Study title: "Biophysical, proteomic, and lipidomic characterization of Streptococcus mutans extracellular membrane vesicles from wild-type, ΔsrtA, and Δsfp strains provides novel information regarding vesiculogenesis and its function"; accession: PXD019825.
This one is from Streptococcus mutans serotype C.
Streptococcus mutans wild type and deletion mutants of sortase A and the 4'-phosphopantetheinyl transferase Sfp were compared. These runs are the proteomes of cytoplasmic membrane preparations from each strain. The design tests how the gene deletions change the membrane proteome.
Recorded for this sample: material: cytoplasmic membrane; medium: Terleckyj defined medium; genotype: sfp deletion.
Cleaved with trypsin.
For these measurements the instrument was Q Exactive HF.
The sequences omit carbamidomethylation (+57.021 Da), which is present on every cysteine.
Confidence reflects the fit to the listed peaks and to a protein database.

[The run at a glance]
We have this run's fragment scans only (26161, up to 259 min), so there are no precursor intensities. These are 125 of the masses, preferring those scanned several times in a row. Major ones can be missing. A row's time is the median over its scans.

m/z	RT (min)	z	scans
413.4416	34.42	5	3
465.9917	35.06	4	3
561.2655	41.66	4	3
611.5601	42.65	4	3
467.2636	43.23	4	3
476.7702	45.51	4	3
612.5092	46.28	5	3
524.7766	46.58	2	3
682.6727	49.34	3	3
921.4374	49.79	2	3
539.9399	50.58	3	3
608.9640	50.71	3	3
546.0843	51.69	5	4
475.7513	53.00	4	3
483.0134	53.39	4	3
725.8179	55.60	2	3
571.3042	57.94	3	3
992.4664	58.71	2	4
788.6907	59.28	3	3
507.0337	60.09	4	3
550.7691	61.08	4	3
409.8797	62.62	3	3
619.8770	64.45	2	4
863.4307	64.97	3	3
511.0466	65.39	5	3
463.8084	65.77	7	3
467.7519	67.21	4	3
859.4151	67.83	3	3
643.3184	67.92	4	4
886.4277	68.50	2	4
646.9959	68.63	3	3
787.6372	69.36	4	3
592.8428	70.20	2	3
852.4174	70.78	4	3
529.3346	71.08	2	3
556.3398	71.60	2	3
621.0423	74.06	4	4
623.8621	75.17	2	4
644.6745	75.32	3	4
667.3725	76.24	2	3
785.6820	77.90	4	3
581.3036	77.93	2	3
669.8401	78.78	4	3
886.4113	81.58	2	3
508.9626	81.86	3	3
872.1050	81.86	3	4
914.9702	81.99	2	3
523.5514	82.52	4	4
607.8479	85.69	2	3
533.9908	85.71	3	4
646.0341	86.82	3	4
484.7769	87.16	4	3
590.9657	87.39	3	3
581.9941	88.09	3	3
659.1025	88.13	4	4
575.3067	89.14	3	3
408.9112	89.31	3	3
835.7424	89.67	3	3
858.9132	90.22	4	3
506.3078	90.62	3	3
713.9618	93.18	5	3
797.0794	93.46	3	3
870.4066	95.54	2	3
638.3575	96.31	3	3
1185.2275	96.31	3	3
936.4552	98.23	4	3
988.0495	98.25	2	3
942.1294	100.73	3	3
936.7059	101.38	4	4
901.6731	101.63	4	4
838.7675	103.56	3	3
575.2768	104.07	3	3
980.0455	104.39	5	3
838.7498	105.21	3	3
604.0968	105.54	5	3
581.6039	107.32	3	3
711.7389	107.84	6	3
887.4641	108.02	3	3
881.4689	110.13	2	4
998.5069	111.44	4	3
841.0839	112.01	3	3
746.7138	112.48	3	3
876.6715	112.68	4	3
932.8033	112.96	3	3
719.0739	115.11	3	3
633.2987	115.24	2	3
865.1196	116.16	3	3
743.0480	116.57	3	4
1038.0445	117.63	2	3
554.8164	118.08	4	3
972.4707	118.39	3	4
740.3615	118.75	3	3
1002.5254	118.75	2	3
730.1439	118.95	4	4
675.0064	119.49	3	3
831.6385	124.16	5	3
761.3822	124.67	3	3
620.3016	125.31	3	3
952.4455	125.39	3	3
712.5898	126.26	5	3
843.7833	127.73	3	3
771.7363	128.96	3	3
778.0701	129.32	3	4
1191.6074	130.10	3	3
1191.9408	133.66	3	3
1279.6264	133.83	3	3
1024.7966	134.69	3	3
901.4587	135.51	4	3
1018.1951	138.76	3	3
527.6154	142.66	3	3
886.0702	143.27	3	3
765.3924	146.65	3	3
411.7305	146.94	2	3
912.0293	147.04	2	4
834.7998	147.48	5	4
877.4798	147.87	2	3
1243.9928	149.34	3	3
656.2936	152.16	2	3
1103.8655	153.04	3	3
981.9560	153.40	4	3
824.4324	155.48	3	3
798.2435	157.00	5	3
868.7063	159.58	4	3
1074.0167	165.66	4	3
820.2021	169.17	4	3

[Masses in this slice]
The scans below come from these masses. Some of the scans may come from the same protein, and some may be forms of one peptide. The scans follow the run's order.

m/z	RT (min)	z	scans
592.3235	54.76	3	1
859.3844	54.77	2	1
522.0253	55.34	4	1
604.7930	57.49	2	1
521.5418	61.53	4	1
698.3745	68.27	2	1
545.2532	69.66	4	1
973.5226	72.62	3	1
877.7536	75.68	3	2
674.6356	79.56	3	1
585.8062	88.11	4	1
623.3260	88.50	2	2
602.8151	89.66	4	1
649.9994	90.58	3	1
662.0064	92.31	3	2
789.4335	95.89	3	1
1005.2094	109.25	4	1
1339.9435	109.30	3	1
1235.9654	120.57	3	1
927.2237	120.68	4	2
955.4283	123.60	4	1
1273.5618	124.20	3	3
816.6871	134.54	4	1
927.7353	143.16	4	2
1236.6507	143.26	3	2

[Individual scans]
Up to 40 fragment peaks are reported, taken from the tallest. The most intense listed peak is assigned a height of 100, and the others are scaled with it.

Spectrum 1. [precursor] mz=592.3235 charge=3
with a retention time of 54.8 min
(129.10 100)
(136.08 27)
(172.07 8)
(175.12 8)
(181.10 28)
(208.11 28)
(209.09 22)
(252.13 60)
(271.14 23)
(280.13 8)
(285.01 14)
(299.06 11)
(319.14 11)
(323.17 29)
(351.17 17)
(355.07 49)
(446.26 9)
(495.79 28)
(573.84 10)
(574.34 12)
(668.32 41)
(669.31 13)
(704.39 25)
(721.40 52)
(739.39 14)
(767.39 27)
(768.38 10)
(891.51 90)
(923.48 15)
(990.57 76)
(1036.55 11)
Likeliest peptide: QPAAFNGVVGIKPTYGR
Reliability: 0.90
Source protein: Glutamyl-tRNA(Gln) amidotransferase subunit A (gatA, Q8DSG5)
Explained peaks:
(129.10 100) "unassigned"
(136.08 27) "immonium Y"
(172.07 8) "NG internal"
(175.12 8) "y1+"
(181.10 28) "unassigned"
(208.11 28) "b2-H2O+"
(209.09 22) "b2-NH3+"
(252.13 60) "unassigned"
(271.14 23) "NGV internal"
(280.13 8) "b3-NH3+"
(285.01 14) "unassigned"
(299.06 11) "unassigned"
(319.14 11) "FNG internal"
(323.17 29) "unassigned"
(351.17 17) "b4-NH3+"
(355.07 49) "unassigned"
(446.26 9) "y8++"
(495.79 28) "y9++"
(573.84 10) "y11++"
(574.34 12) "unassigned"
(668.32 41) "b7-H2O+"
(669.31 13) "b7-NH3+"
(704.39 25) "y13++"
(721.40 52) "y6+"
(739.39 14) "unassigned"
(767.39 27) "b8-H2O+"
(768.38 10) "b8-NH3+"
(891.51 90) "y8+"
(923.48 15) "b10-H2O+"
(990.57 76) "y9+"
(1036.55 11) "b11-H2O+"

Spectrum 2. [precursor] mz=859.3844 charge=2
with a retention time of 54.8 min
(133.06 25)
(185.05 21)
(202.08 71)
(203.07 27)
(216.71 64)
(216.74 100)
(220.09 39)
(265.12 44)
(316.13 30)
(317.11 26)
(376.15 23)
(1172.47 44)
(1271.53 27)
Likeliest peptide: EYTFDKDSGEVINSN
Reliability: 0.90
Source protein: Glucan-binding protein A (gbpA, A0A060N4E7)
Explained peaks:
(133.06 25) "y1+"
(185.05 21) "unassigned"
(202.08 71) "y2-H2O+"
(203.07 27) "y2-NH3+"
(216.71 64) "unassigned"
(216.74 100) "unassigned"
(220.09 39) "y2+"
(265.12 44) "a2+"
(316.13 30) "y3-H2O+"
(317.11 26) "y3-NH3+"
(376.15 23) "b3-H2O+"
(1172.47 44) "b10+"
(1271.53 27) "b11+"

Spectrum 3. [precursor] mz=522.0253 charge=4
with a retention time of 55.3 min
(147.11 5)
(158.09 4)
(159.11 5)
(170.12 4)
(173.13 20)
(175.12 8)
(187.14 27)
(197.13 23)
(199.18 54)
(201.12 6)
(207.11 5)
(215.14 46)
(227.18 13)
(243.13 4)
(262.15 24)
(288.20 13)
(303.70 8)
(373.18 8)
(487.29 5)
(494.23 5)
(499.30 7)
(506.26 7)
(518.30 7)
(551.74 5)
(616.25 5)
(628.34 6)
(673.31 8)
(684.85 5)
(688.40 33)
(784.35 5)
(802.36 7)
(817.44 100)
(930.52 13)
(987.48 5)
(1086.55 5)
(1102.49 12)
Likeliest peptide: QIKGQTITIDGKEYTFDK
Reliability: 0.90
Source protein: Glucan-binding protein A (gbpA, A0A060N4E7)
Explained peaks:
(147.11 5) "y1+"
(158.09 4) "unassigned"
(159.11 5) "unassigned"
(170.12 4) "unassigned"
(173.13 20) "unassigned"
(175.12 8) "unassigned"
(187.14 27) "unassigned"
(197.13 23) "unassigned"
(199.18 54) "unassigned"
(201.12 6) "unassigned"
(207.11 5) "unassigned"
(215.14 46) "unassigned"
(227.18 13) "unassigned"
(243.13 4) "unassigned"
(262.15 24) "unassigned"
(288.20 13) "unassigned"
(303.70 8) "unassigned"
(373.18 8) "unassigned"
(487.29 5) "unassigned"
(494.23 5) "unassigned"
(499.30 7) "unassigned"
(506.26 7) "unassigned"
(518.30 7) "unassigned"
(551.74 5) "unassigned"
(616.25 5) "unassigned"
(628.34 6) "unassigned"
(673.31 8) "y5+"
(684.85 5) "unassigned"
(688.40 33) "unassigned"
(784.35 5) "y6-H2O+"
(802.36 7) "y6+"
(817.44 100) "unassigned"
(930.52 13) "unassigned"
(987.48 5) "y8+"
(1086.55 5) "unassigned"
(1102.49 12) "y9+"

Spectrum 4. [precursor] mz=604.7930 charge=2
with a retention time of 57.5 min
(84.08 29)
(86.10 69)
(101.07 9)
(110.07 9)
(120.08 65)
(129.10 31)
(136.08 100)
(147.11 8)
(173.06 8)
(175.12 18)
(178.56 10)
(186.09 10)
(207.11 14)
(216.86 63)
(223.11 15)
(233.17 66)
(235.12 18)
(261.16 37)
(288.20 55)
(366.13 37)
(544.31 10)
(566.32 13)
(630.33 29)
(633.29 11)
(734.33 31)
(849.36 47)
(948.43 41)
Likeliest peptide: LFVDTDDDIR
Reliability: 0.99
Source protein: Uridine kinase (udk, Q8DTG1)
Explained peaks:
(84.08 29) "unassigned"
(86.10 69) "immonium L/I"
(101.07 9) "unassigned"
(110.07 9) "unassigned"
(120.08 65) "immonium F"
(129.10 31) "unassigned"
(136.08 100) "unassigned"
(147.11 8) "unassigned"
(173.06 8) "unassigned"
(175.12 18) "y1+"
(178.56 10) "unassigned"
(186.09 10) "unassigned"
(207.11 14) "unassigned"
(216.86 63) "unassigned"
(223.11 15) "unassigned"
(233.17 66) "a2+"
(235.12 18) "unassigned"
(261.16 37) "b2+"
(288.20 55) "y2+"
(366.13 37) "unassigned"
(544.31 10) "unassigned"
(566.32 13) "unassigned"
(630.33 29) "unassigned"
(633.29 11) "unassigned"
(734.33 31) "y6+"
(849.36 47) "y7+"
(948.43 41) "y8+"

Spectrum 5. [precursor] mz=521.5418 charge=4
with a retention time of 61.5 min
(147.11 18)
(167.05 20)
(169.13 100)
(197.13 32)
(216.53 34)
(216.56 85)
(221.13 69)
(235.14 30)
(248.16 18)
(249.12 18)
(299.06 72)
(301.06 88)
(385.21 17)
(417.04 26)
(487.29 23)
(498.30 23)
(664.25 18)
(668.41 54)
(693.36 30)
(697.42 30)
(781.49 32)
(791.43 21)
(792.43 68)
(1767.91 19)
Likeliest peptide: IPVYDDDKDKIIGIIHTK
Reliability: 0.90
Source protein: Putative hemolysin (hlyX, O68574)
Explained peaks:
(147.11 18) "y1+"
(167.05 20) "unassigned"
(169.13 100) "unassigned"
(197.13 32) "unassigned"
(216.53 34) "unassigned"
(216.56 85) "unassigned"
(221.13 69) "unassigned"
(235.14 30) "unassigned"
(248.16 18) "y2+"
(249.12 18) "unassigned"
(299.06 72) "unassigned"
(301.06 88) "unassigned"
(385.21 17) "y3+"
(417.04 26) "unassigned"
(487.29 23) "unassigned"
(498.30 23) "y4+"
(664.25 18) "unassigned"
(668.41 54) "y6+"
(693.36 30) "unassigned"
(697.42 30) "unassigned"
(781.49 32) "y7+"
(791.43 21) "unassigned"
(792.43 68) "unassigned"
(1767.91 19) "unassigned"

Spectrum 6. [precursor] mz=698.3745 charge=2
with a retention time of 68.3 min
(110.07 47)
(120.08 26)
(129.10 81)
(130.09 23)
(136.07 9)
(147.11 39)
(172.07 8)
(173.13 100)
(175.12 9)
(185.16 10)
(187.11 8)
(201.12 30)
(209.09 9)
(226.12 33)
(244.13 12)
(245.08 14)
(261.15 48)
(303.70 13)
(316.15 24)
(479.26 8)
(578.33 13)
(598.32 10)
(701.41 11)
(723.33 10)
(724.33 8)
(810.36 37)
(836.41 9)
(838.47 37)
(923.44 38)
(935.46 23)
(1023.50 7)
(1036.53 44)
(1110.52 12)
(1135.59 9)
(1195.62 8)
Likeliest peptide: SIDELHDLLVNK
Reliability: 0.99
Source protein: Glutamyl-tRNA(Gln) amidotransferase subunit A (gatA, Q8DSG5)
Explained peaks:
(110.07 47) "immonium H"
(120.08 26) "unassigned"
(129.10 81) "y1-H2O+"
(130.09 23) "y1-NH3+"
(136.07 9) "unassigned"
(147.11 39) "y1+"
(172.07 8) "unassigned"
(173.13 100) "a2+"
(175.12 9) "unassigned"
(185.16 10) "unassigned"
(187.11 8) "unassigned"
(201.12 30) "b2+"
(209.09 9) "unassigned"
(226.12 33) "unassigned"
(244.13 12) "y2-NH3+"
(245.08 14) "DE internal"
(261.15 48) "y2+"
(303.70 13) "unassigned"
(316.15 24) "b3+"
(479.26 8) "LHDL internal"
(578.33 13) "unassigned"
(598.32 10) "y10++"
(701.41 11) "y6+"
(723.33 10) "unassigned"
(724.33 8) "unassigned"
(810.36 37) "b7+"
(836.41 9) "unassigned"
(838.47 37) "y7+"
(923.44 38) "b8+"
(935.46 23) "unassigned"
(1023.50 7) "unassigned"
(1036.53 44) "b9+"
(1110.52 12) "unassigned"
(1135.59 9) "b10+"
(1195.62 8) "y10+"

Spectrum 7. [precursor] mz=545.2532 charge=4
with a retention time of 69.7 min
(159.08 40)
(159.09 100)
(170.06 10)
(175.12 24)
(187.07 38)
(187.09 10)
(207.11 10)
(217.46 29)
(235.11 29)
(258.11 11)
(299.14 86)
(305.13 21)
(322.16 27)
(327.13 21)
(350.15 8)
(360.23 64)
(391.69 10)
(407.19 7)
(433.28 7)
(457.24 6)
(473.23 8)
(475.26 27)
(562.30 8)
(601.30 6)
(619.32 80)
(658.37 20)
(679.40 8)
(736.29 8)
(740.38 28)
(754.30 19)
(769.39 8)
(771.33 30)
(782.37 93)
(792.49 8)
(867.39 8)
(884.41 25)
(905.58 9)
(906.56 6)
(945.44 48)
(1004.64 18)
Likeliest peptide: KYDYSNIWYYYGSDGKR
Reliability: 0.99
Source protein: Glucan-binding protein A (gbpA, A0A060N4E7)
Explained peaks:
(159.08 40) "unassigned"
(159.09 100) "y4+++"
(170.06 10) "unassigned"
(175.12 24) "y1+"
(187.07 38) "unassigned"
(187.09 10) "unassigned"
(207.11 10) "y6+++"
(217.46 29) "unassigned"
(235.11 29) "unassigned"
(258.11 11) "unassigned"
(299.14 86) "YY-CO internal"
(305.13 21) "unassigned"
(322.16 27) "WY-CO internal"
(327.13 21) "YY internal"
(350.15 8) "WY internal"
(360.23 64) "y3+"
(391.69 10) "y7++"
(407.19 7) "b3+"
(433.28 7) "unassigned"
(457.24 6) "unassigned"
(473.23 8) "y8++"
(475.26 27) "y4+"
(562.30 8) "y5+"
(601.30 6) "y6-H2O+"
(619.32 80) "y6+"
(658.37 20) "unassigned"
(679.40 8) "unassigned"
(736.29 8) "unassigned"
(740.38 28) "unassigned"
(754.30 19) "b6-NH3+"
(769.39 8) "unassigned"
(771.33 30) "b6+"
(782.37 93) "y7+"
(792.49 8) "unassigned"
(867.39 8) "b7-NH3+"
(884.41 25) "b7+"
(905.58 9) "unassigned"
(906.56 6) "unassigned"
(945.44 48) "y8+"
(1004.64 18) "unassigned"

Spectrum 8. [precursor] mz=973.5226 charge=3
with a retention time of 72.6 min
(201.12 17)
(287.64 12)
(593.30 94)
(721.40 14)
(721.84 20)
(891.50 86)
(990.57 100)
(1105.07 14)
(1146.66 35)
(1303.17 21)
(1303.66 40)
Relative to scan 1, the neutral mass is about 1143.60 Da heavier. The peaks in common include that scan's y6+, y8+ and y9+.
Likeliest peptide: LSLGSDTGGSIRQPAAFNGVVGIKPTYGR
Reliability: 0.90
Source protein: Glutamyl-tRNA(Gln) amidotransferase subunit A (gatA, Q8DSG5)
Explained peaks:
(201.12 17) "b2+"
(287.64 12) "unassigned"
(593.30 94) "y5+"
(721.40 14) "y6+"
(721.84 20) "unassigned"
(891.50 86) "y8+"
(990.57 100) "y9+"
(1105.07 14) "unassigned"
(1146.66 35) "y11+"
(1303.17 21) "y26++"
(1303.66 40) "y26++ M+1"

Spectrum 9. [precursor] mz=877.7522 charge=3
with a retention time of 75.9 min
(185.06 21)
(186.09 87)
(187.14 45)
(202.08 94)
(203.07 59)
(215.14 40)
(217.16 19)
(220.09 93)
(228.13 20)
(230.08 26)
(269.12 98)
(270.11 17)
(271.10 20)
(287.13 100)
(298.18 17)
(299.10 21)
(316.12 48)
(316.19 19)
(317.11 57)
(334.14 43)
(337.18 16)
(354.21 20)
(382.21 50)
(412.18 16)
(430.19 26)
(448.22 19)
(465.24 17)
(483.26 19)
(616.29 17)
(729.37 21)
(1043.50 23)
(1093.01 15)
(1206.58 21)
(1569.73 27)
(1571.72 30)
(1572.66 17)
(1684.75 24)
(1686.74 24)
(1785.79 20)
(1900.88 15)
Likeliest peptide: GQTITIDGKEYTFDKDSGEVINSN
Reliability: 0.90
Source protein: Glucan-binding protein A (gbpA, A0A060N4E7)
Explained peaks:
(185.06 21) "unassigned"
(186.09 87) "b2+"
(187.14 45) "TI-CO internal"
(202.08 94) "y2-H2O+"
(203.07 59) "y2-NH3+"
(215.14 40) "TI internal"
(217.16 19) "unassigned"
(220.09 93) "y2+"
(228.13 20) "IN internal"
(230.08 26) "unassigned"
(269.12 98) "b3-H2O+"
(270.11 17) "b3-NH3+"
(271.10 20) "unassigned"
(287.13 100) "b3+"
(298.18 17) "TIT-H2O internal"
(299.10 21) "unassigned"
(316.12 48) "y3-H2O+"
(316.19 19) "TIT internal"
(317.11 57) "y3-NH3+"
(334.14 43) "y3+"
(337.18 16) "unassigned"
(354.21 20) "unassigned"
(382.21 50) "b4-H2O+"
(412.18 16) "YTF internal"
(430.19 26) "y4-NH3+"
(448.22 19) "unassigned"
(465.24 17) "unassigned"
(483.26 19) "b5-H2O+"
(616.29 17) "unassigned"
(729.37 21) "b7+"
(1043.50 23) "b19++"
(1093.01 15) "b20++"
(1206.58 21) "b11+"
(1569.73 27) "b14+"
(1571.72 30) "unassigned"
(1572.66 17) "unassigned"
(1684.75 24) "unassigned"
(1686.74 24) "unassigned"
(1785.79 20) "unassigned"
(1900.88 15) "unassigned"

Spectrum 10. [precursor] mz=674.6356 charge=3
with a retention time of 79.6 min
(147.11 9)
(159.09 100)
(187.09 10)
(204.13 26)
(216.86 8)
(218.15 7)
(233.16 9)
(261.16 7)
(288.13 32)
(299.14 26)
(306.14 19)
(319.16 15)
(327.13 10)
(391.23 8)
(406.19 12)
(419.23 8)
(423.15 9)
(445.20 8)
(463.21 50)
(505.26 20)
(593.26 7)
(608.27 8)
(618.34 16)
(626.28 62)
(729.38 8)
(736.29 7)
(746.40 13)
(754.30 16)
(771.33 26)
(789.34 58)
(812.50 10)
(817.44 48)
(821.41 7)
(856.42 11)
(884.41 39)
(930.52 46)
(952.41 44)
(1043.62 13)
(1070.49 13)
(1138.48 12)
Compared with scan 7, this peptide measures about 156.10 Da lighter. The peaks in common include that scan's b6+ and b7+. Moved by the same mass: that scan's y3+ to 204.13 (y2+ here), y4+ to 319.16 (y3+ here), y5+ to 406.19 (y4+ here), y6+ to 463.21 (y5+ here), y7+ to 626.28 (y6+ here).
Likeliest peptide: KYDYSNIWYYYGSDGK
Reliability: 0.99
Source protein: Glucan-binding protein A (gbpA, A0A060N4E7)
Explained peaks:
(147.11 9) "y1+"
(159.09 100) "immonium W"
(187.09 10) "unassigned"
(204.13 26) "y2+"
(216.86 8) "unassigned"
(218.15 7) "unassigned"
(233.16 9) "unassigned"
(261.16 7) "unassigned"
(288.13 32) "unassigned"
(299.14 26) "YY-CO internal"
(306.14 19) "unassigned"
(319.16 15) "y3+"
(327.13 10) "YY internal"
(391.23 8) "unassigned"
(406.19 12) "y4+"
(419.23 8) "unassigned"
(423.15 9) "YGSD internal"
(445.20 8) "y5-H2O+"
(463.21 50) "y5+"
(505.26 20) "unassigned"
(593.26 7) "unassigned"
(608.27 8) "y6-H2O+"
(618.34 16) "unassigned"
(626.28 62) "y6+"
(729.38 8) "unassigned"
(736.29 7) "unassigned"
(746.40 13) "unassigned"
(754.30 16) "b6-NH3+"
(771.33 26) "b6+"
(789.34 58) "y7+"
(812.50 10) "unassigned"
(817.44 48) "unassigned"
(821.41 7) "unassigned"
(856.42 11) "a7+"
(884.41 39) "b7+"
(930.52 46) "unassigned"
(952.41 44) "y8+"
(1043.62 13) "unassigned"
(1070.49 13) "b8+"
(1138.48 12) "y9+"

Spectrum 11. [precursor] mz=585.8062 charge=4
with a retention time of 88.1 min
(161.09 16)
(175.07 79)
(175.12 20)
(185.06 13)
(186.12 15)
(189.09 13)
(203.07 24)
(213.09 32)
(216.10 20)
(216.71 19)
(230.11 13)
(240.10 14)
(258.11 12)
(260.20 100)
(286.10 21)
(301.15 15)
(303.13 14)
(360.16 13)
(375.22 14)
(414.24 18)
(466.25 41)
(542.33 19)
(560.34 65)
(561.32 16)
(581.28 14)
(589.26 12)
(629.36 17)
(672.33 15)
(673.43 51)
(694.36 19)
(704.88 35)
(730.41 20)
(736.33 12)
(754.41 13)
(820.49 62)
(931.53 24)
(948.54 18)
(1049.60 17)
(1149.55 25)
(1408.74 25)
Likeliest peptide: DSTSSQVKVPDFTQFIGKDIK
Reliability: 0.99
Source protein: Glutamyl-tRNA(Gln) amidotransferase subunit A (gatA, Q8DSG5)
Explained peaks:
(161.09 16) "ST-CO internal"
(175.07 79) "a2+"
(175.12 20) "unassigned"
(185.06 13) "b2-H2O+"
(186.12 15) "GK internal"
(189.09 13) "ST internal"
(203.07 24) "b2+"
(213.09 32) "PD internal"
(216.10 20) "SQ internal"
(216.71 19) "unassigned"
(230.11 13) "TQ internal"
(240.10 14) "unassigned"
(258.11 12) "unassigned"
(260.20 100) "y2+"
(286.10 21) "b3-H2O+"
(301.15 15) "GKD internal"
(303.13 14) "SSQ internal"
(360.16 13) "PDF internal"
(375.22 14) "y3+"
(414.24 18) "IGKD internal"
(466.25 41) "unassigned"
(542.33 19) "y5-H2O+"
(560.34 65) "y5+"
(561.32 16) "unassigned"
(581.28 14) "unassigned"
(589.26 12) "PDFTQ internal"
(629.36 17) "unassigned"
(672.33 15) "unassigned"
(673.43 51) "y6+"
(694.36 19) "unassigned"
(704.88 35) "y12++"
(730.41 20) "unassigned"
(736.33 12) "PDFTQF internal"
(754.41 13) "y13++"
(820.49 62) "y7+"
(931.53 24) "y8-NH3+"
(948.54 18) "y8+"
(1049.60 17) "y9+"
(1149.55 25) "unassigned"
(1408.74 25) "y12+"

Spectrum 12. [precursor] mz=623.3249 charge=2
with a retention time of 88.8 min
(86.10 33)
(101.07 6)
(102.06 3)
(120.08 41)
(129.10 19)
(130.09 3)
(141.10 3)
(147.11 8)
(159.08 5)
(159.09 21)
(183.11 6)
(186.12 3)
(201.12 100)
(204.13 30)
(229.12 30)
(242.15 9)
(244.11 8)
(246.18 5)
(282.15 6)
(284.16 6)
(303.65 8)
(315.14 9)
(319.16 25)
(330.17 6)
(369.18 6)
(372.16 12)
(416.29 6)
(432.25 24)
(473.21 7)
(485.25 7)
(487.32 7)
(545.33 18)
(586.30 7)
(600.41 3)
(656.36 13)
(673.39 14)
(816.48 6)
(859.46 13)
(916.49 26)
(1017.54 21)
Likeliest peptide: DLTGWQIIDGK
Reliability: 0.99
Source protein: Glucan-binding protein A (gbpA, A0A060N4E7)
Explained peaks:
(86.10 33) "immonium L/I"
(101.07 6) "immonium Q"
(102.06 3) "unassigned"
(120.08 41) "unassigned"
(129.10 19) "y1-H2O+"
(130.09 3) "y1-NH3+"
(141.10 3) "unassigned"
(147.11 8) "y1+"
(159.08 5) "TG internal"
(159.09 21) "immonium W"
(183.11 6) "unassigned"
(186.12 3) "y2-H2O+"
(201.12 100) "a2+"
(204.13 30) "y2+"
(229.12 30) "b2+"
(242.15 9) "QI internal"
(244.11 8) "GW internal"
(246.18 5) "unassigned"
(282.15 6) "unassigned"
(284.16 6) "unassigned"
(303.65 8) "unassigned"
(315.14 9) "WQ internal"
(319.16 25) "y3+"
(330.17 6) "b3+"
(369.18 6) "b4-H2O+"
(372.16 12) "GWQ internal"
(416.29 6) "unassigned"
(432.25 24) "y4+"
(473.21 7) "TGWQ internal"
(485.25 7) "GWQI internal"
(487.32 7) "unassigned"
(545.33 18) "y5+"
(586.30 7) "unassigned"
(600.41 3) "unassigned"
(656.36 13) "y6-NH3+"
(673.39 14) "y6+"
(816.48 6) "unassigned"
(859.46 13) "y7+"
(916.49 26) "y8+"
(1017.54 21) "y9+"

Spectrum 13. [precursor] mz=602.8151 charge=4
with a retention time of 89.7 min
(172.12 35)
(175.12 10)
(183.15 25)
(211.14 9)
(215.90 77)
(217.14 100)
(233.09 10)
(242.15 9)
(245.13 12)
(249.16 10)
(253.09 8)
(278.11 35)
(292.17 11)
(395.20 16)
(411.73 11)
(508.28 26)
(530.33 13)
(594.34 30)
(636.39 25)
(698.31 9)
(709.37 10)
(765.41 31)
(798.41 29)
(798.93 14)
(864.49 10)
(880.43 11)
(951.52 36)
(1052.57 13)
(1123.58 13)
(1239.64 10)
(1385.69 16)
Likeliest peptide: MLYNYKPIFDATSVEKLYGR
Reliability: 0.99
Source protein: Glutamyl-tRNA(Gln) amidotransferase subunit A (gatA, Q8DSG5)
Explained peaks:
(172.12 35) "unassigned"
(175.12 10) "y1+"
(183.15 25) "PI-CO internal"
(211.14 9) "PI internal"
(215.90 77) "unassigned"
(217.14 100) "a2+"
(233.09 10) "unassigned"
(242.15 9) "unassigned"
(245.13 12) "b2+"
(249.16 10) "unassigned"
(253.09 8) "unassigned"
(278.11 35) "YN internal"
(292.17 11) "unassigned"
(395.20 16) "y3+"
(411.73 11) "unassigned"
(508.28 26) "y4+"
(530.33 13) "unassigned"
(594.34 30) "unassigned"
(636.39 25) "y5+"
(698.31 9) "unassigned"
(709.37 10) "unassigned"
(765.41 31) "y6+"
(798.41 29) "y14++"
(798.93 14) "unassigned"
(864.49 10) "y7+"
(880.43 11) "unassigned"
(951.52 36) "y8+"
(1052.57 13) "y9+"
(1123.58 13) "unassigned"
(1239.64 10) "unassigned"
(1385.69 16) "y12+"

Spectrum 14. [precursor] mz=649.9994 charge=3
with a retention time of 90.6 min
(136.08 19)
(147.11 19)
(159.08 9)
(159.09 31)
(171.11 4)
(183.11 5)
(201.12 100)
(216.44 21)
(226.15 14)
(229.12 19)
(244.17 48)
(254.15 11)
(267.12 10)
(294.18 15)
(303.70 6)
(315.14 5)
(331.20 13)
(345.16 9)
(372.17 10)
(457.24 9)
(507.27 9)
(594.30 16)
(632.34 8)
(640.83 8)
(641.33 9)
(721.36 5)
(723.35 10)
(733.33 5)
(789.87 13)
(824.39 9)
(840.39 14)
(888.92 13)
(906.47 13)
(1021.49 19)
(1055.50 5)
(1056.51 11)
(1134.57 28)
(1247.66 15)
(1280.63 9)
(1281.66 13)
Compared with scan 12, the neutral mass is about 702.34 Da heavier. Recurring here: that scan's b2+ and y1+. Shifted by that mass: scan 12's y2+ to 906.47 (y7+ here), y3+ to 1021.49 (y8+ here), y4+ to 1134.57 (y9+ here), y5+ to 1247.66 (y10+ here).
Likeliest peptide: DLTGWQIIDGKTYYFK
Reliability: 0.99
Source protein: Glucan-binding protein A (gbpA, A0A060N4E7)
Explained peaks:
(136.08 19) "immonium Y"
(147.11 19) "y1+"
(159.08 9) "TG internal"
(159.09 31) "immonium W"
(171.11 4) "unassigned"
(183.11 5) "unassigned"
(201.12 100) "a2+"
(216.44 21) "unassigned"
(226.15 14) "unassigned"
(229.12 19) "b2+"
(244.17 48) "unassigned"
(254.15 11) "unassigned"
(267.12 10) "unassigned"
(294.18 15) "y2+"
(303.70 6) "unassigned"
(315.14 5) "WQ internal"
(331.20 13) "unassigned"
(345.16 9) "TGW internal"
(372.17 10) "GWQ internal"
(457.24 9) "y3+"
(507.27 9) "unassigned"
(594.30 16) "unassigned"
(632.34 8) "unassigned"
(640.83 8) "unassigned"
(641.33 9) "unassigned"
(721.36 5) "y5+"
(723.35 10) "unassigned"
(733.33 5) "unassigned"
(789.87 13) "unassigned"
(824.39 9) "unassigned"
(840.39 14) "unassigned"
(888.92 13) "unassigned"
(906.47 13) "y7+"
(1021.49 19) "y8+"
(1055.50 5) "unassigned"
(1056.51 11) "unassigned"
(1134.57 28) "y9+"
(1247.66 15) "y10+"
(1280.63 9) "unassigned"
(1281.66 13) "unassigned"

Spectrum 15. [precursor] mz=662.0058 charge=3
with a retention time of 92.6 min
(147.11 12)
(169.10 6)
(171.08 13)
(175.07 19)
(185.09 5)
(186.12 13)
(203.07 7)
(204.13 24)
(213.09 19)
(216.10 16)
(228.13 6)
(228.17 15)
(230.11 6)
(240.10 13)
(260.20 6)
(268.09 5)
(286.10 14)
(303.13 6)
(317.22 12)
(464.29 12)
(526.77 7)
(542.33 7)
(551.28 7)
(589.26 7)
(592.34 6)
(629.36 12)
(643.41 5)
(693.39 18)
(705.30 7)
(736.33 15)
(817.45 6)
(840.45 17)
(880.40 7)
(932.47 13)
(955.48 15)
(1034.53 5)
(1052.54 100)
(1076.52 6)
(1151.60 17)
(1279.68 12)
Compared with scan 11, the neutral mass is about 356.20 Da lighter. Shared peaks include that scan's b2+. Shifted by that mass: scan 11's y5+ to 204.13 (y2+ here), y6+ to 317.22 (y3+ here), y7+ to 464.29 (y4+ here), y8+ to 592.34 (y5+ here), y9+ to 693.39 (y6+ here).
Likeliest peptide: DSTSSQVKVPDFTQFIGK
Reliability: 0.99
Source protein: Glutamyl-tRNA(Gln) amidotransferase subunit A (gatA, Q8DSG5)
Explained peaks:
(147.11 12) "y1+"
(169.10 6) "unassigned"
(171.08 13) "unassigned"
(175.07 19) "a2+"
(185.09 5) "PD-CO internal"
(186.12 13) "y2-H2O+"
(203.07 7) "b2+"
(204.13 24) "y2+"
(213.09 19) "PD internal"
(216.10 16) "SQ internal"
(228.13 6) "QV internal"
(228.17 15) "VK internal"
(230.11 6) "TQ internal"
(240.10 13) "unassigned"
(260.20 6) "unassigned"
(268.09 5) "unassigned"
(286.10 14) "b3-H2O+"
(303.13 6) "SSQ internal"
(317.22 12) "y3+"
(464.29 12) "y4+"
(526.77 7) "y9++"
(542.33 7) "unassigned"
(551.28 7) "unassigned"
(589.26 7) "PDFTQ internal"
(592.34 6) "y5+"
(629.36 12) "unassigned"
(643.41 5) "unassigned"
(693.39 18) "y6+"
(705.30 7) "b7+"
(736.33 15) "PDFTQF internal"
(817.45 6) "unassigned"
(840.45 17) "y7+"
(880.40 7) "unassigned"
(932.47 13) "b9+"
(955.48 15) "y8+"
(1034.53 5) "y9-H2O+"
(1052.54 100) "y9+"
(1076.52 6) "unassigned"
(1151.60 17) "y10+"
(1279.68 12) "unassigned"

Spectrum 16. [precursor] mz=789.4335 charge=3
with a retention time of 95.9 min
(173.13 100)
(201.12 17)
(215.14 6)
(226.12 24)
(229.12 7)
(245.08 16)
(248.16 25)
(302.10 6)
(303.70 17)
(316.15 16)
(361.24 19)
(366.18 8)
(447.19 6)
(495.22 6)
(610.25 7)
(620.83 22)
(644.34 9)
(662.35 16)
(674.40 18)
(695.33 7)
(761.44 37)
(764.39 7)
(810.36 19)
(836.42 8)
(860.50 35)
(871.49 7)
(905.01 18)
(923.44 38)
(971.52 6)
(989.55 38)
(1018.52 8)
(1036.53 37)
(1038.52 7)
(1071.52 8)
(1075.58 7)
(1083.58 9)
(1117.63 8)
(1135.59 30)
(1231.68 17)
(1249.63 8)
Relative to scan 6, this peptide measures about 970.54 Da heavier. Shared peaks include that scan's b2+, b3+, b7+, b8+, b9+ and b10+. Moved by the same mass, divided by the ion's charge: scan 6's y2+ to 1231.68 (y11+ here), y10++ to 1083.58 (y19++ here).
Likeliest peptide: SIDELHDLLVNKEVSALELTK
Reliability: 0.99
Source protein: Glutamyl-tRNA(Gln) amidotransferase subunit A (gatA, Q8DSG5)
Explained peaks:
(173.13 100) "a2+"
(201.12 17) "b2+"
(215.14 6) "LT internal"
(226.12 24) "unassigned"
(229.12 7) "ID internal"
(245.08 16) "DE internal"
(248.16 25) "y2+"
(302.10 6) "unassigned"
(303.70 17) "unassigned"
(316.15 16) "b3+"
(361.24 19) "y3+"
(366.18 8) "LHD internal"
(447.19 6) "unassigned"
(495.22 6) "DELH internal"
(610.25 7) "unassigned"
(620.83 22) "unassigned"
(644.34 9) "unassigned"
(662.35 16) "unassigned"
(674.40 18) "y6+"
(695.33 7) "b6+"
(761.44 37) "y7+"
(764.39 7) "unassigned"
(810.36 19) "b7+"
(836.42 8) "unassigned"
(860.50 35) "y8+"
(871.49 7) "unassigned"
(905.01 18) "y16++"
(923.44 38) "b8+"
(971.52 6) "y9-H2O+"
(989.55 38) "y9+"
(1018.52 8) "b9-H2O+"
(1036.53 37) "b9+"
(1038.52 7) "unassigned"
(1071.52 8) "unassigned"
(1075.58 7) "unassigned"
(1083.58 9) "y19++"
(1117.63 8) "y10+"
(1135.59 30) "b10+"
(1231.68 17) "y11+"
(1249.63 8) "b11+"

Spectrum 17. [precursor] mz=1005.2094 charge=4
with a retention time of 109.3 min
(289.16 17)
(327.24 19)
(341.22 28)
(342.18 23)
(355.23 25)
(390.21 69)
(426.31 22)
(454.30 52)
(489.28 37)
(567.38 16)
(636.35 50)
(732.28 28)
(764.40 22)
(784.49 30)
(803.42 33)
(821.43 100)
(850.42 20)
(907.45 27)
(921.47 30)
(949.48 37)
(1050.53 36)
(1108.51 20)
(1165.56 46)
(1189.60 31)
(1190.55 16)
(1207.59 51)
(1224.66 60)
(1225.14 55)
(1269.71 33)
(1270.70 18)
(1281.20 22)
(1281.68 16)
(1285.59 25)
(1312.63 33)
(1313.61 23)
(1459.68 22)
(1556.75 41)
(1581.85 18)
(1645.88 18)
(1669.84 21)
Likeliest peptide: AKSEYSQIGGSVPDDGFAEIDGDGYFFDTQGQFVTNR
Reliability: 0.90
Source protein: Glucan-binding protein A (gbpA, A0A060N4E7)
Explained peaks:
(289.16 17) "y2+"
(327.24 19) "unassigned"
(341.22 28) "unassigned"
(342.18 23) "unassigned"
(355.23 25) "unassigned"
(390.21 69) "y3+"
(426.31 22) "unassigned"
(454.30 52) "unassigned"
(489.28 37) "y4+"
(567.38 16) "unassigned"
(636.35 50) "y5+"
(732.28 28) "unassigned"
(764.40 22) "y6+"
(784.49 30) "unassigned"
(803.42 33) "y7-H2O+"
(821.43 100) "y7+"
(850.42 20) "unassigned"
(907.45 27) "b8+"
(921.47 30) "unassigned"
(949.48 37) "y8+"
(1050.53 36) "y9+"
(1108.51 20) "b11+"
(1165.56 46) "y10+"
(1189.60 31) "b12-H2O+"
(1190.55 16) "b12-NH3+"
(1207.59 51) "b12+"
(1224.66 60) "unassigned"
(1225.14 55) "unassigned"
(1269.71 33) "unassigned"
(1270.70 18) "unassigned"
(1281.20 22) "unassigned"
(1281.68 16) "unassigned"
(1285.59 25) "unassigned"
(1312.63 33) "y11+"
(1313.61 23) "unassigned"
(1459.68 22) "y12+"
(1556.75 41) "unassigned"
(1581.85 18) "unassigned"
(1645.88 18) "unassigned"
(1669.84 21) "unassigned"
Apparently also in the isolation window: VNQIGTLTETFEAIEM[Oxidation]AK, charge 2, m/z 1006.01; its peaks: 342.18 [b3+], 1285.59 [y11+], 1556.75 [y14+], 1669.84 [y15+]

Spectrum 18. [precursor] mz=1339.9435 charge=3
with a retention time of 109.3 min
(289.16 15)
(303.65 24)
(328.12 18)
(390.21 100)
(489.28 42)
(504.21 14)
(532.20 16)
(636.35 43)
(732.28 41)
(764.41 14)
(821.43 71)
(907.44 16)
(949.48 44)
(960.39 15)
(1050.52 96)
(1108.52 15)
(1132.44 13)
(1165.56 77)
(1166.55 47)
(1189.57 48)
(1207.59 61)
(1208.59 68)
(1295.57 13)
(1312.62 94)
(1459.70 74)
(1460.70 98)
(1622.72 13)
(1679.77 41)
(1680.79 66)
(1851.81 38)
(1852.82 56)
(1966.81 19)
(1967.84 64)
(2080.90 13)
Same neutral mass as scan 17, in a different charge state and at about the same time. Shared peaks include that scan's y5+, y6+, y7+, y8+, y9+, y10+, y11+ and y12+.
Likeliest peptide: AKSEYSQIGGSVPDDGFAEIDGDGYFFDTQGQFVTNR
Reliability: 0.90
Source protein: Glucan-binding protein A (gbpA, A0A060N4E7)
Explained peaks:
(289.16 15) "y2+"
(303.65 24) "unassigned"
(328.12 18) "PDD internal"
(390.21 100) "y3+"
(489.28 42) "y4+"
(504.21 14) "unassigned"
(532.20 16) "PDDGF internal"
(636.35 43) "y5+"
(732.28 41) "unassigned"
(764.41 14) "y6+"
(821.43 71) "y7+"
(907.44 16) "b8+"
(949.48 44) "y8+"
(960.39 15) "unassigned"
(1050.52 96) "y9+"
(1108.52 15) "b11+"
(1132.44 13) "unassigned"
(1165.56 77) "y10+"
(1166.55 47) "unassigned"
(1189.57 48) "b12-H2O+"
(1207.59 61) "b12+"
(1208.59 68) "b12+ M+1"
(1295.57 13) "unassigned"
(1312.62 94) "y11+"
(1459.70 74) "y12+"
(1460.70 98) "y12+ M+1"
(1622.72 13) "unassigned"
(1679.77 41) "y14+"
(1680.79 66) "unassigned"
(1851.81 38) "y16+"
(1852.82 56) "y16+ M+1"
(1966.81 19) "unassigned"
(1967.84 64) "unassigned"
(2080.90 13) "unassigned"

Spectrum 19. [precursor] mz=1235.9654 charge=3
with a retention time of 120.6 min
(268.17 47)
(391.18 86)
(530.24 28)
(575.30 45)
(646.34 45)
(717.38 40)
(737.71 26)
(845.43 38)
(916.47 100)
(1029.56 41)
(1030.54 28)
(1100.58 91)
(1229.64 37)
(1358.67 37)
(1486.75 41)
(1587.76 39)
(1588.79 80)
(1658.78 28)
Likeliest peptide: ATLEDIKEREETVGSFITVTQEEALAQAAAIDEK
Reliability: 0.90
Source protein: Glutamyl-tRNA(Gln) amidotransferase subunit A (gatA, Q8DSG5)
Explained peaks:
(268.17 47) "b3-H2O+"
(391.18 86) "y3+"
(530.24 28) "b5+"
(575.30 45) "y5+"
(646.34 45) "y6+"
(717.38 40) "y7+"
(737.71 26) "unassigned"
(845.43 38) "y8+"
(916.47 100) "y9+"
(1029.56 41) "y10+"
(1030.54 28) "unassigned"
(1100.58 91) "y11+"
(1229.64 37) "y12+"
(1358.67 37) "y13+"
(1486.75 41) "y14+"
(1587.76 39) "y15+"
(1588.79 80) "y29++"
(1658.78 28) "b15+"

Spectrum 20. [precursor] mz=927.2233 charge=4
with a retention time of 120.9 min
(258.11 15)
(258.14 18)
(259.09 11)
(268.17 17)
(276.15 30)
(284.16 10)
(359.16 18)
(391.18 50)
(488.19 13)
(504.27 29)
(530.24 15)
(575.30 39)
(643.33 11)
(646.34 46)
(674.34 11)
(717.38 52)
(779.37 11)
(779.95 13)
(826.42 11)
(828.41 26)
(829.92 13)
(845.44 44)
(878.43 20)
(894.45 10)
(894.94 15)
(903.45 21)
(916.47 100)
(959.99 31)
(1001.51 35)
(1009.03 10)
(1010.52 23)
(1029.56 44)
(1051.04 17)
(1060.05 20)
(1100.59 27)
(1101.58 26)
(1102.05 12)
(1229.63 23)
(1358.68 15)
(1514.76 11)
The same neutral mass as scan 19, in a different charge state and at about the same time. The peaks in common include that scan's y6+, y7+, y8+, y9+, y10+, y11+, y12+ and y13+.
Likeliest peptide: ATLEDIKEREETVGSFITVTQEEALAQAAAIDEK
Reliability: 0.99
Source protein: Glutamyl-tRNA(Gln) amidotransferase subunit A (gatA, Q8DSG5)
Explained peaks:
(258.11 15) "QE internal"
(258.14 18) "y2-H2O+"
(259.09 11) "EE internal"
(268.17 17) "b3-H2O+"
(276.15 30) "y2+"
(284.16 10) "unassigned"
(359.16 18) "TQE internal"
(391.18 50) "y3+"
(488.19 13) "TQEE internal"
(504.27 29) "y4+"
(530.24 15) "b5+"
(575.30 39) "y5+"
(643.33 11) "b6+"
(646.34 46) "y6+"
(674.34 11) "unassigned"
(717.38 52) "y7+"
(779.37 11) "unassigned"
(779.95 13) "unassigned"
(826.42 11) "b22+++"
(828.41 26) "y8-NH3+"
(829.92 13) "b15++"
(845.44 44) "y8+"
(878.43 20) "unassigned"
(894.45 10) "y17++"
(894.94 15) "b16-NH3++"
(903.45 21) "b16++"
(916.47 100) "y9+"
(959.99 31) "b17++"
(1001.51 35) "b18-H2O++"
(1009.03 10) "unassigned"
(1010.52 23) "b18++"
(1029.56 44) "y10+"
(1051.04 17) "b19-H2O++"
(1060.05 20) "b19++"
(1100.59 27) "y11+"
(1101.58 26) "unassigned"
(1102.05 12) "b20-NH3++"
(1229.63 23) "y12+"
(1358.68 15) "y13+"
(1514.76 11) "b13+"

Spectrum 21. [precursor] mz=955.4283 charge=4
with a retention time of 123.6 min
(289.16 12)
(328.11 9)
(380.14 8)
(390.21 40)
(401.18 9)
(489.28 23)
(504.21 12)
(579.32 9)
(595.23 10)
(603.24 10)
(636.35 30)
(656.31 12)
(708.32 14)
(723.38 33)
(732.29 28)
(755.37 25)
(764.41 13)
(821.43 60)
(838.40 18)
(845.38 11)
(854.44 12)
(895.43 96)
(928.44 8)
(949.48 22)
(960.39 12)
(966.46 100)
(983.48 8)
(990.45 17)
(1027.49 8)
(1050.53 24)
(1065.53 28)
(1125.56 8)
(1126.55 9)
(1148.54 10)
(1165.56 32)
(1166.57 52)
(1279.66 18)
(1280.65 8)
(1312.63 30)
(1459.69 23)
Against scan 17, this peptide measures about 199.12 Da lighter. Recurring here: scan 17's y5+, y6+, y7+, y8+, y9+, y10+, y11+ and y12+. Shifted by that mass: that scan's b8+ to 708.32 (b6+ here).
Likeliest peptide: SEYSQIGGSVPDDGFAEIDGDGYFFDTQGQFVTNR
Reliability: 0.90
Source protein: Glucan-binding protein A (gbpA, A0A060N4E7)
Explained peaks:
(289.16 12) "y2+"
(328.11 9) "PDD internal"
(380.14 8) "b3+"
(390.21 40) "y3+"
(401.18 9) "unassigned"
(489.28 23) "y4+"
(504.21 12) "unassigned"
(579.32 9) "unassigned"
(595.23 10) "b5+"
(603.24 10) "PDDGFA internal"
(636.35 30) "y5+"
(656.31 12) "unassigned"
(708.32 14) "b6+"
(723.38 33) "unassigned"
(732.29 28) "unassigned"
(755.37 25) "unassigned"
(764.41 13) "y6+"
(821.43 60) "y7+"
(838.40 18) "unassigned"
(845.38 11) "unassigned"
(854.44 12) "unassigned"
(895.43 96) "unassigned"
(928.44 8) "unassigned"
(949.48 22) "y8+"
(960.39 12) "unassigned"
(966.46 100) "unassigned"
(983.48 8) "unassigned"
(990.45 17) "b10-H2O+"
(1027.49 8) "unassigned"
(1050.53 24) "y9+"
(1065.53 28) "unassigned"
(1125.56 8) "unassigned"
(1126.55 9) "unassigned"
(1148.54 10) "y10-NH3+"
(1165.56 32) "y10+"
(1166.57 52) "unassigned"
(1279.66 18) "unassigned"
(1280.65 8) "unassigned"
(1312.63 30) "y11+"
(1459.69 23) "y12+"

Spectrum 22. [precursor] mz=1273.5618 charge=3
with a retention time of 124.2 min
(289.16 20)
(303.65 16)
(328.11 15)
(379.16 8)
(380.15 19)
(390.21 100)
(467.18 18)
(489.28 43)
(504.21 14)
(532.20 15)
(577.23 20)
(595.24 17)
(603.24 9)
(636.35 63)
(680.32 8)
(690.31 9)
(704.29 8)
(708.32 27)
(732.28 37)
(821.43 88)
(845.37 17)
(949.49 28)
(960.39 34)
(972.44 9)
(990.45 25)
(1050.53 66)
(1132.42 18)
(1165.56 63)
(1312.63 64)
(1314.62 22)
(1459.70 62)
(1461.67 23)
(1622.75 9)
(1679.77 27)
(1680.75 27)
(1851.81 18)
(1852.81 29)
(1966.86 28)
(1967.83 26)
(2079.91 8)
The same neutral mass as scan 21, in a different charge state. Shared peaks include that scan's y4+, y5+, y7+, y8+, y9+, y10+, y11+ and y12+.
Likeliest peptide: SEYSQIGGSVPDDGFAEIDGDGYFFDTQGQFVTNR
Reliability: 0.99
Source protein: Glucan-binding protein A (gbpA, A0A060N4E7)
Explained peaks:
(289.16 20) "y2+"
(303.65 16) "unassigned"
(328.11 15) "PDD internal"
(379.16 8) "YSQ internal"
(380.15 19) "b3+"
(390.21 100) "y3+"
(467.18 18) "b4+"
(489.28 43) "y4+"
(504.21 14) "unassigned"
(532.20 15) "PDDGF internal"
(577.23 20) "b5-H2O+"
(595.24 17) "b5+"
(603.24 9) "PDDGFA internal"
(636.35 63) "y5+"
(680.32 8) "a6+"
(690.31 9) "b6-H2O+"
(704.29 8) "unassigned"
(708.32 27) "b6+"
(732.28 37) "unassigned"
(821.43 88) "y7+"
(845.37 17) "unassigned"
(949.49 28) "y8+"
(960.39 34) "unassigned"
(972.44 9) "unassigned"
(990.45 25) "b10-H2O+"
(1050.53 66) "y9+"
(1132.42 18) "unassigned"
(1165.56 63) "y10+"
(1312.63 64) "y11+"
(1314.62 22) "unassigned"
(1459.70 62) "y12+"
(1461.67 23) "unassigned"
(1622.75 9) "y13+"
(1679.77 27) "y14+"
(1680.75 27) "unassigned"
(1851.81 18) "y16+"
(1852.81 29) "b18+"
(1966.86 28) "y17+"
(1967.83 26) "b19+"
(2079.91 8) "y18+"

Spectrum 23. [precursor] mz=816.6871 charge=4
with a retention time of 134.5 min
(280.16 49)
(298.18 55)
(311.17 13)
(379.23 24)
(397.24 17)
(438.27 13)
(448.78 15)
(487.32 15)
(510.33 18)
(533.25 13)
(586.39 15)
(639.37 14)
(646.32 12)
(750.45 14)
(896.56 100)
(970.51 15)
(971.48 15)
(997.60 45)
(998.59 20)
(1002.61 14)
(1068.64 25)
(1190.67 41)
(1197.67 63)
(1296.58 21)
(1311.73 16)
Likeliest peptide: unassigned

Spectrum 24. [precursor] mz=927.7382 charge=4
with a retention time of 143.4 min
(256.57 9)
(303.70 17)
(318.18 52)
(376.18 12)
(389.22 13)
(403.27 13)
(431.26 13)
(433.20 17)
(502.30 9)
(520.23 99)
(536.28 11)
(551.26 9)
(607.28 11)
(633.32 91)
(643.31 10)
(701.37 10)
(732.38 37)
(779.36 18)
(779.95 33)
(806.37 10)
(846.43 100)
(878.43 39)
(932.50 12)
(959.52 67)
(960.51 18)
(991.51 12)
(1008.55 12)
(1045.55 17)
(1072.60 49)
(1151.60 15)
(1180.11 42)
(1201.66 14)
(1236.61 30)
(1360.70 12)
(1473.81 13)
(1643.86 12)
Likeliest peptide: FGLIAFGSSLDQIGPFSQTVKENAQLLNVISGNDK
Reliability: 0.90
Source protein: Glutamyl-tRNA(Gln) amidotransferase subunit A (gatA, Q8DSG5)
Explained peaks:
(256.57 9) "unassigned"
(303.70 17) "unassigned"
(318.18 52) "b3+"
(376.18 12) "y3+"
(389.22 13) "unassigned"
(403.27 13) "a4+"
(431.26 13) "b4+"
(433.20 17) "y4+"
(502.30 9) "b5+"
(520.23 99) "y5+"
(536.28 11) "unassigned"
(551.26 9) "unassigned"
(607.28 11) "unassigned"
(633.32 91) "y6+"
(643.31 10) "unassigned"
(701.37 10) "unassigned"
(732.38 37) "y7+"
(779.36 18) "unassigned"
(779.95 33) "unassigned"
(806.37 10) "unassigned"
(846.43 100) "y8+"
(878.43 39) "unassigned"
(932.50 12) "unassigned"
(959.52 67) "y9+"
(960.51 18) "unassigned"
(991.51 12) "unassigned"
(1008.55 12) "unassigned"
(1045.55 17) "unassigned"
(1072.60 49) "y10+"
(1151.60 15) "y21++"
(1180.11 42) "y22++"
(1201.66 14) "unassigned"
(1236.61 30) "b12+"
(1360.70 12) "unassigned"
(1473.81 13) "unassigned"
(1643.86 12) "unassigned"

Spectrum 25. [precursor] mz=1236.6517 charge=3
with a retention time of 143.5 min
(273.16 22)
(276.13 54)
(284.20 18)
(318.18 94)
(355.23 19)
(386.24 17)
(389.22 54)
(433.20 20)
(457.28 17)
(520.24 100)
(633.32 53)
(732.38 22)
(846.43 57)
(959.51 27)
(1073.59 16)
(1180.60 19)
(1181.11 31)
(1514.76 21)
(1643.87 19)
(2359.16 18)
The same neutral mass as scan 24, at another charge and at about the same time. Shared peaks include scan 24's b3+, y4+, y5+, y6+, y7+, y8+ and y9+.
Likeliest peptide: FGLIAFGSSLDQIGPFSQTVKENAQLLNVISGNDK
Reliability: 0.60
Source protein: Glutamyl-tRNA(Gln) amidotransferase subunit A (gatA, Q8DSG5), if the peptide is right
Explained peaks:
(273.16 22) "unassigned"
(276.13 54) "AFG internal"
(284.20 18) "GLI internal"
(318.18 94) "b3+"
(355.23 19) "QLL internal"
(386.24 17) "unassigned"
(389.22 54) "IAFG internal"
(433.20 20) "y4+"
(457.28 17) "QTVK internal"
(520.24 100) "y5+"
(633.32 53) "y6+"
(732.38 22) "y7+"
(846.43 57) "y8+"
(959.51 27) "y9+"
(1073.59 16) "unassigned"
(1180.60 19) "unassigned"
(1181.11 31) "unassigned"
(1514.76 21) "y14+"
(1643.87 19) "unassigned"
(2359.16 18) "unassigned"

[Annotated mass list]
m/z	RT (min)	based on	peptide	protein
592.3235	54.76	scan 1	QPAAFNGVVGIKPTYGR	gatA
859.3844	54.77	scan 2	EYTFDKDSGEVINSN	gbpA
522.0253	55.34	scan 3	QIKGQTITIDGKEYTFDK	gbpA
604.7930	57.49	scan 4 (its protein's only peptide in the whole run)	LFVDTDDDIR	udk (rests on one peptide)
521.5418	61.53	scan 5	IPVYDDDKDKIIGIIHTK	hlyX
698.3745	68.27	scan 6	SIDELHDLLVNK	gatA
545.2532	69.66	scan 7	KYDYSNIWYYYGSDGKR	gbpA
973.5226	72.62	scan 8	LSLGSDTGGSIRQPAAFNGVVGIKPTYGR	gatA
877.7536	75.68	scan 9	GQTITIDGKEYTFDKDSGEVINSN	gbpA
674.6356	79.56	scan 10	KYDYSNIWYYYGSDGK	gbpA
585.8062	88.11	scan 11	DSTSSQVKVPDFTQFIGKDIK	gatA
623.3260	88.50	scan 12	DLTGWQIIDGK	gbpA
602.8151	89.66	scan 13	MLYNYKPIFDATSVEKLYGR	gatA
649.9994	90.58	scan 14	DLTGWQIIDGKTYYFK	gbpA
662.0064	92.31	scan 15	DSTSSQVKVPDFTQFIGK	gatA
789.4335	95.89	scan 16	SIDELHDLLVNKEVSALELTK	gatA
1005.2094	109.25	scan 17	AKSEYSQIGGSVPDDGFAEIDGDGYFFDTQGQFVTNR	gbpA
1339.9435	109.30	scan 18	AKSEYSQIGGSVPDDGFAEIDGDGYFFDTQGQFVTNR	gbpA
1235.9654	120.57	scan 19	ATLEDIKEREETVGSFITVTQEEALAQAAAIDEK	gatA
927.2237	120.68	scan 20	ATLEDIKEREETVGSFITVTQEEALAQAAAIDEK	gatA
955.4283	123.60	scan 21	SEYSQIGGSVPDDGFAEIDGDGYFFDTQGQFVTNR	gbpA
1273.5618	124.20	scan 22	SEYSQIGGSVPDDGFAEIDGDGYFFDTQGQFVTNR	gbpA
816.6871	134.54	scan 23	not assigned	-
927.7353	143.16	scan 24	FGLIAFGSSLDQIGPFSQTVKENAQLLNVISGNDK	gatA
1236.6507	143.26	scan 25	FGLIAFGSSLDQIGPFSQTVKENAQLLNVISGNDK (uncertain)	gatA, if the peptide is right

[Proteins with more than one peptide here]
- Scans 1, 6, 8, 11, 13, 15, 16, 19, 20 and 24: 9 peptides of Glutamyl-tRNA(Gln) amidotransferase subunit A (gatA, Q8DSG5). These scans cover residues 7-61, 93-112, 167-195, 199-233 and 235-255 of its 488 residues. Scan 25 may belong here too.
- Scans 2, 3, 7, 9, 10, 12, 14, 17, 18, 21 and 22: 9 peptides of Glucan-binding protein A (gbpA, A0A060N4E7). These scans cover residues 436-451, 458-494, 498-514 and 538-564 of its 564 residues.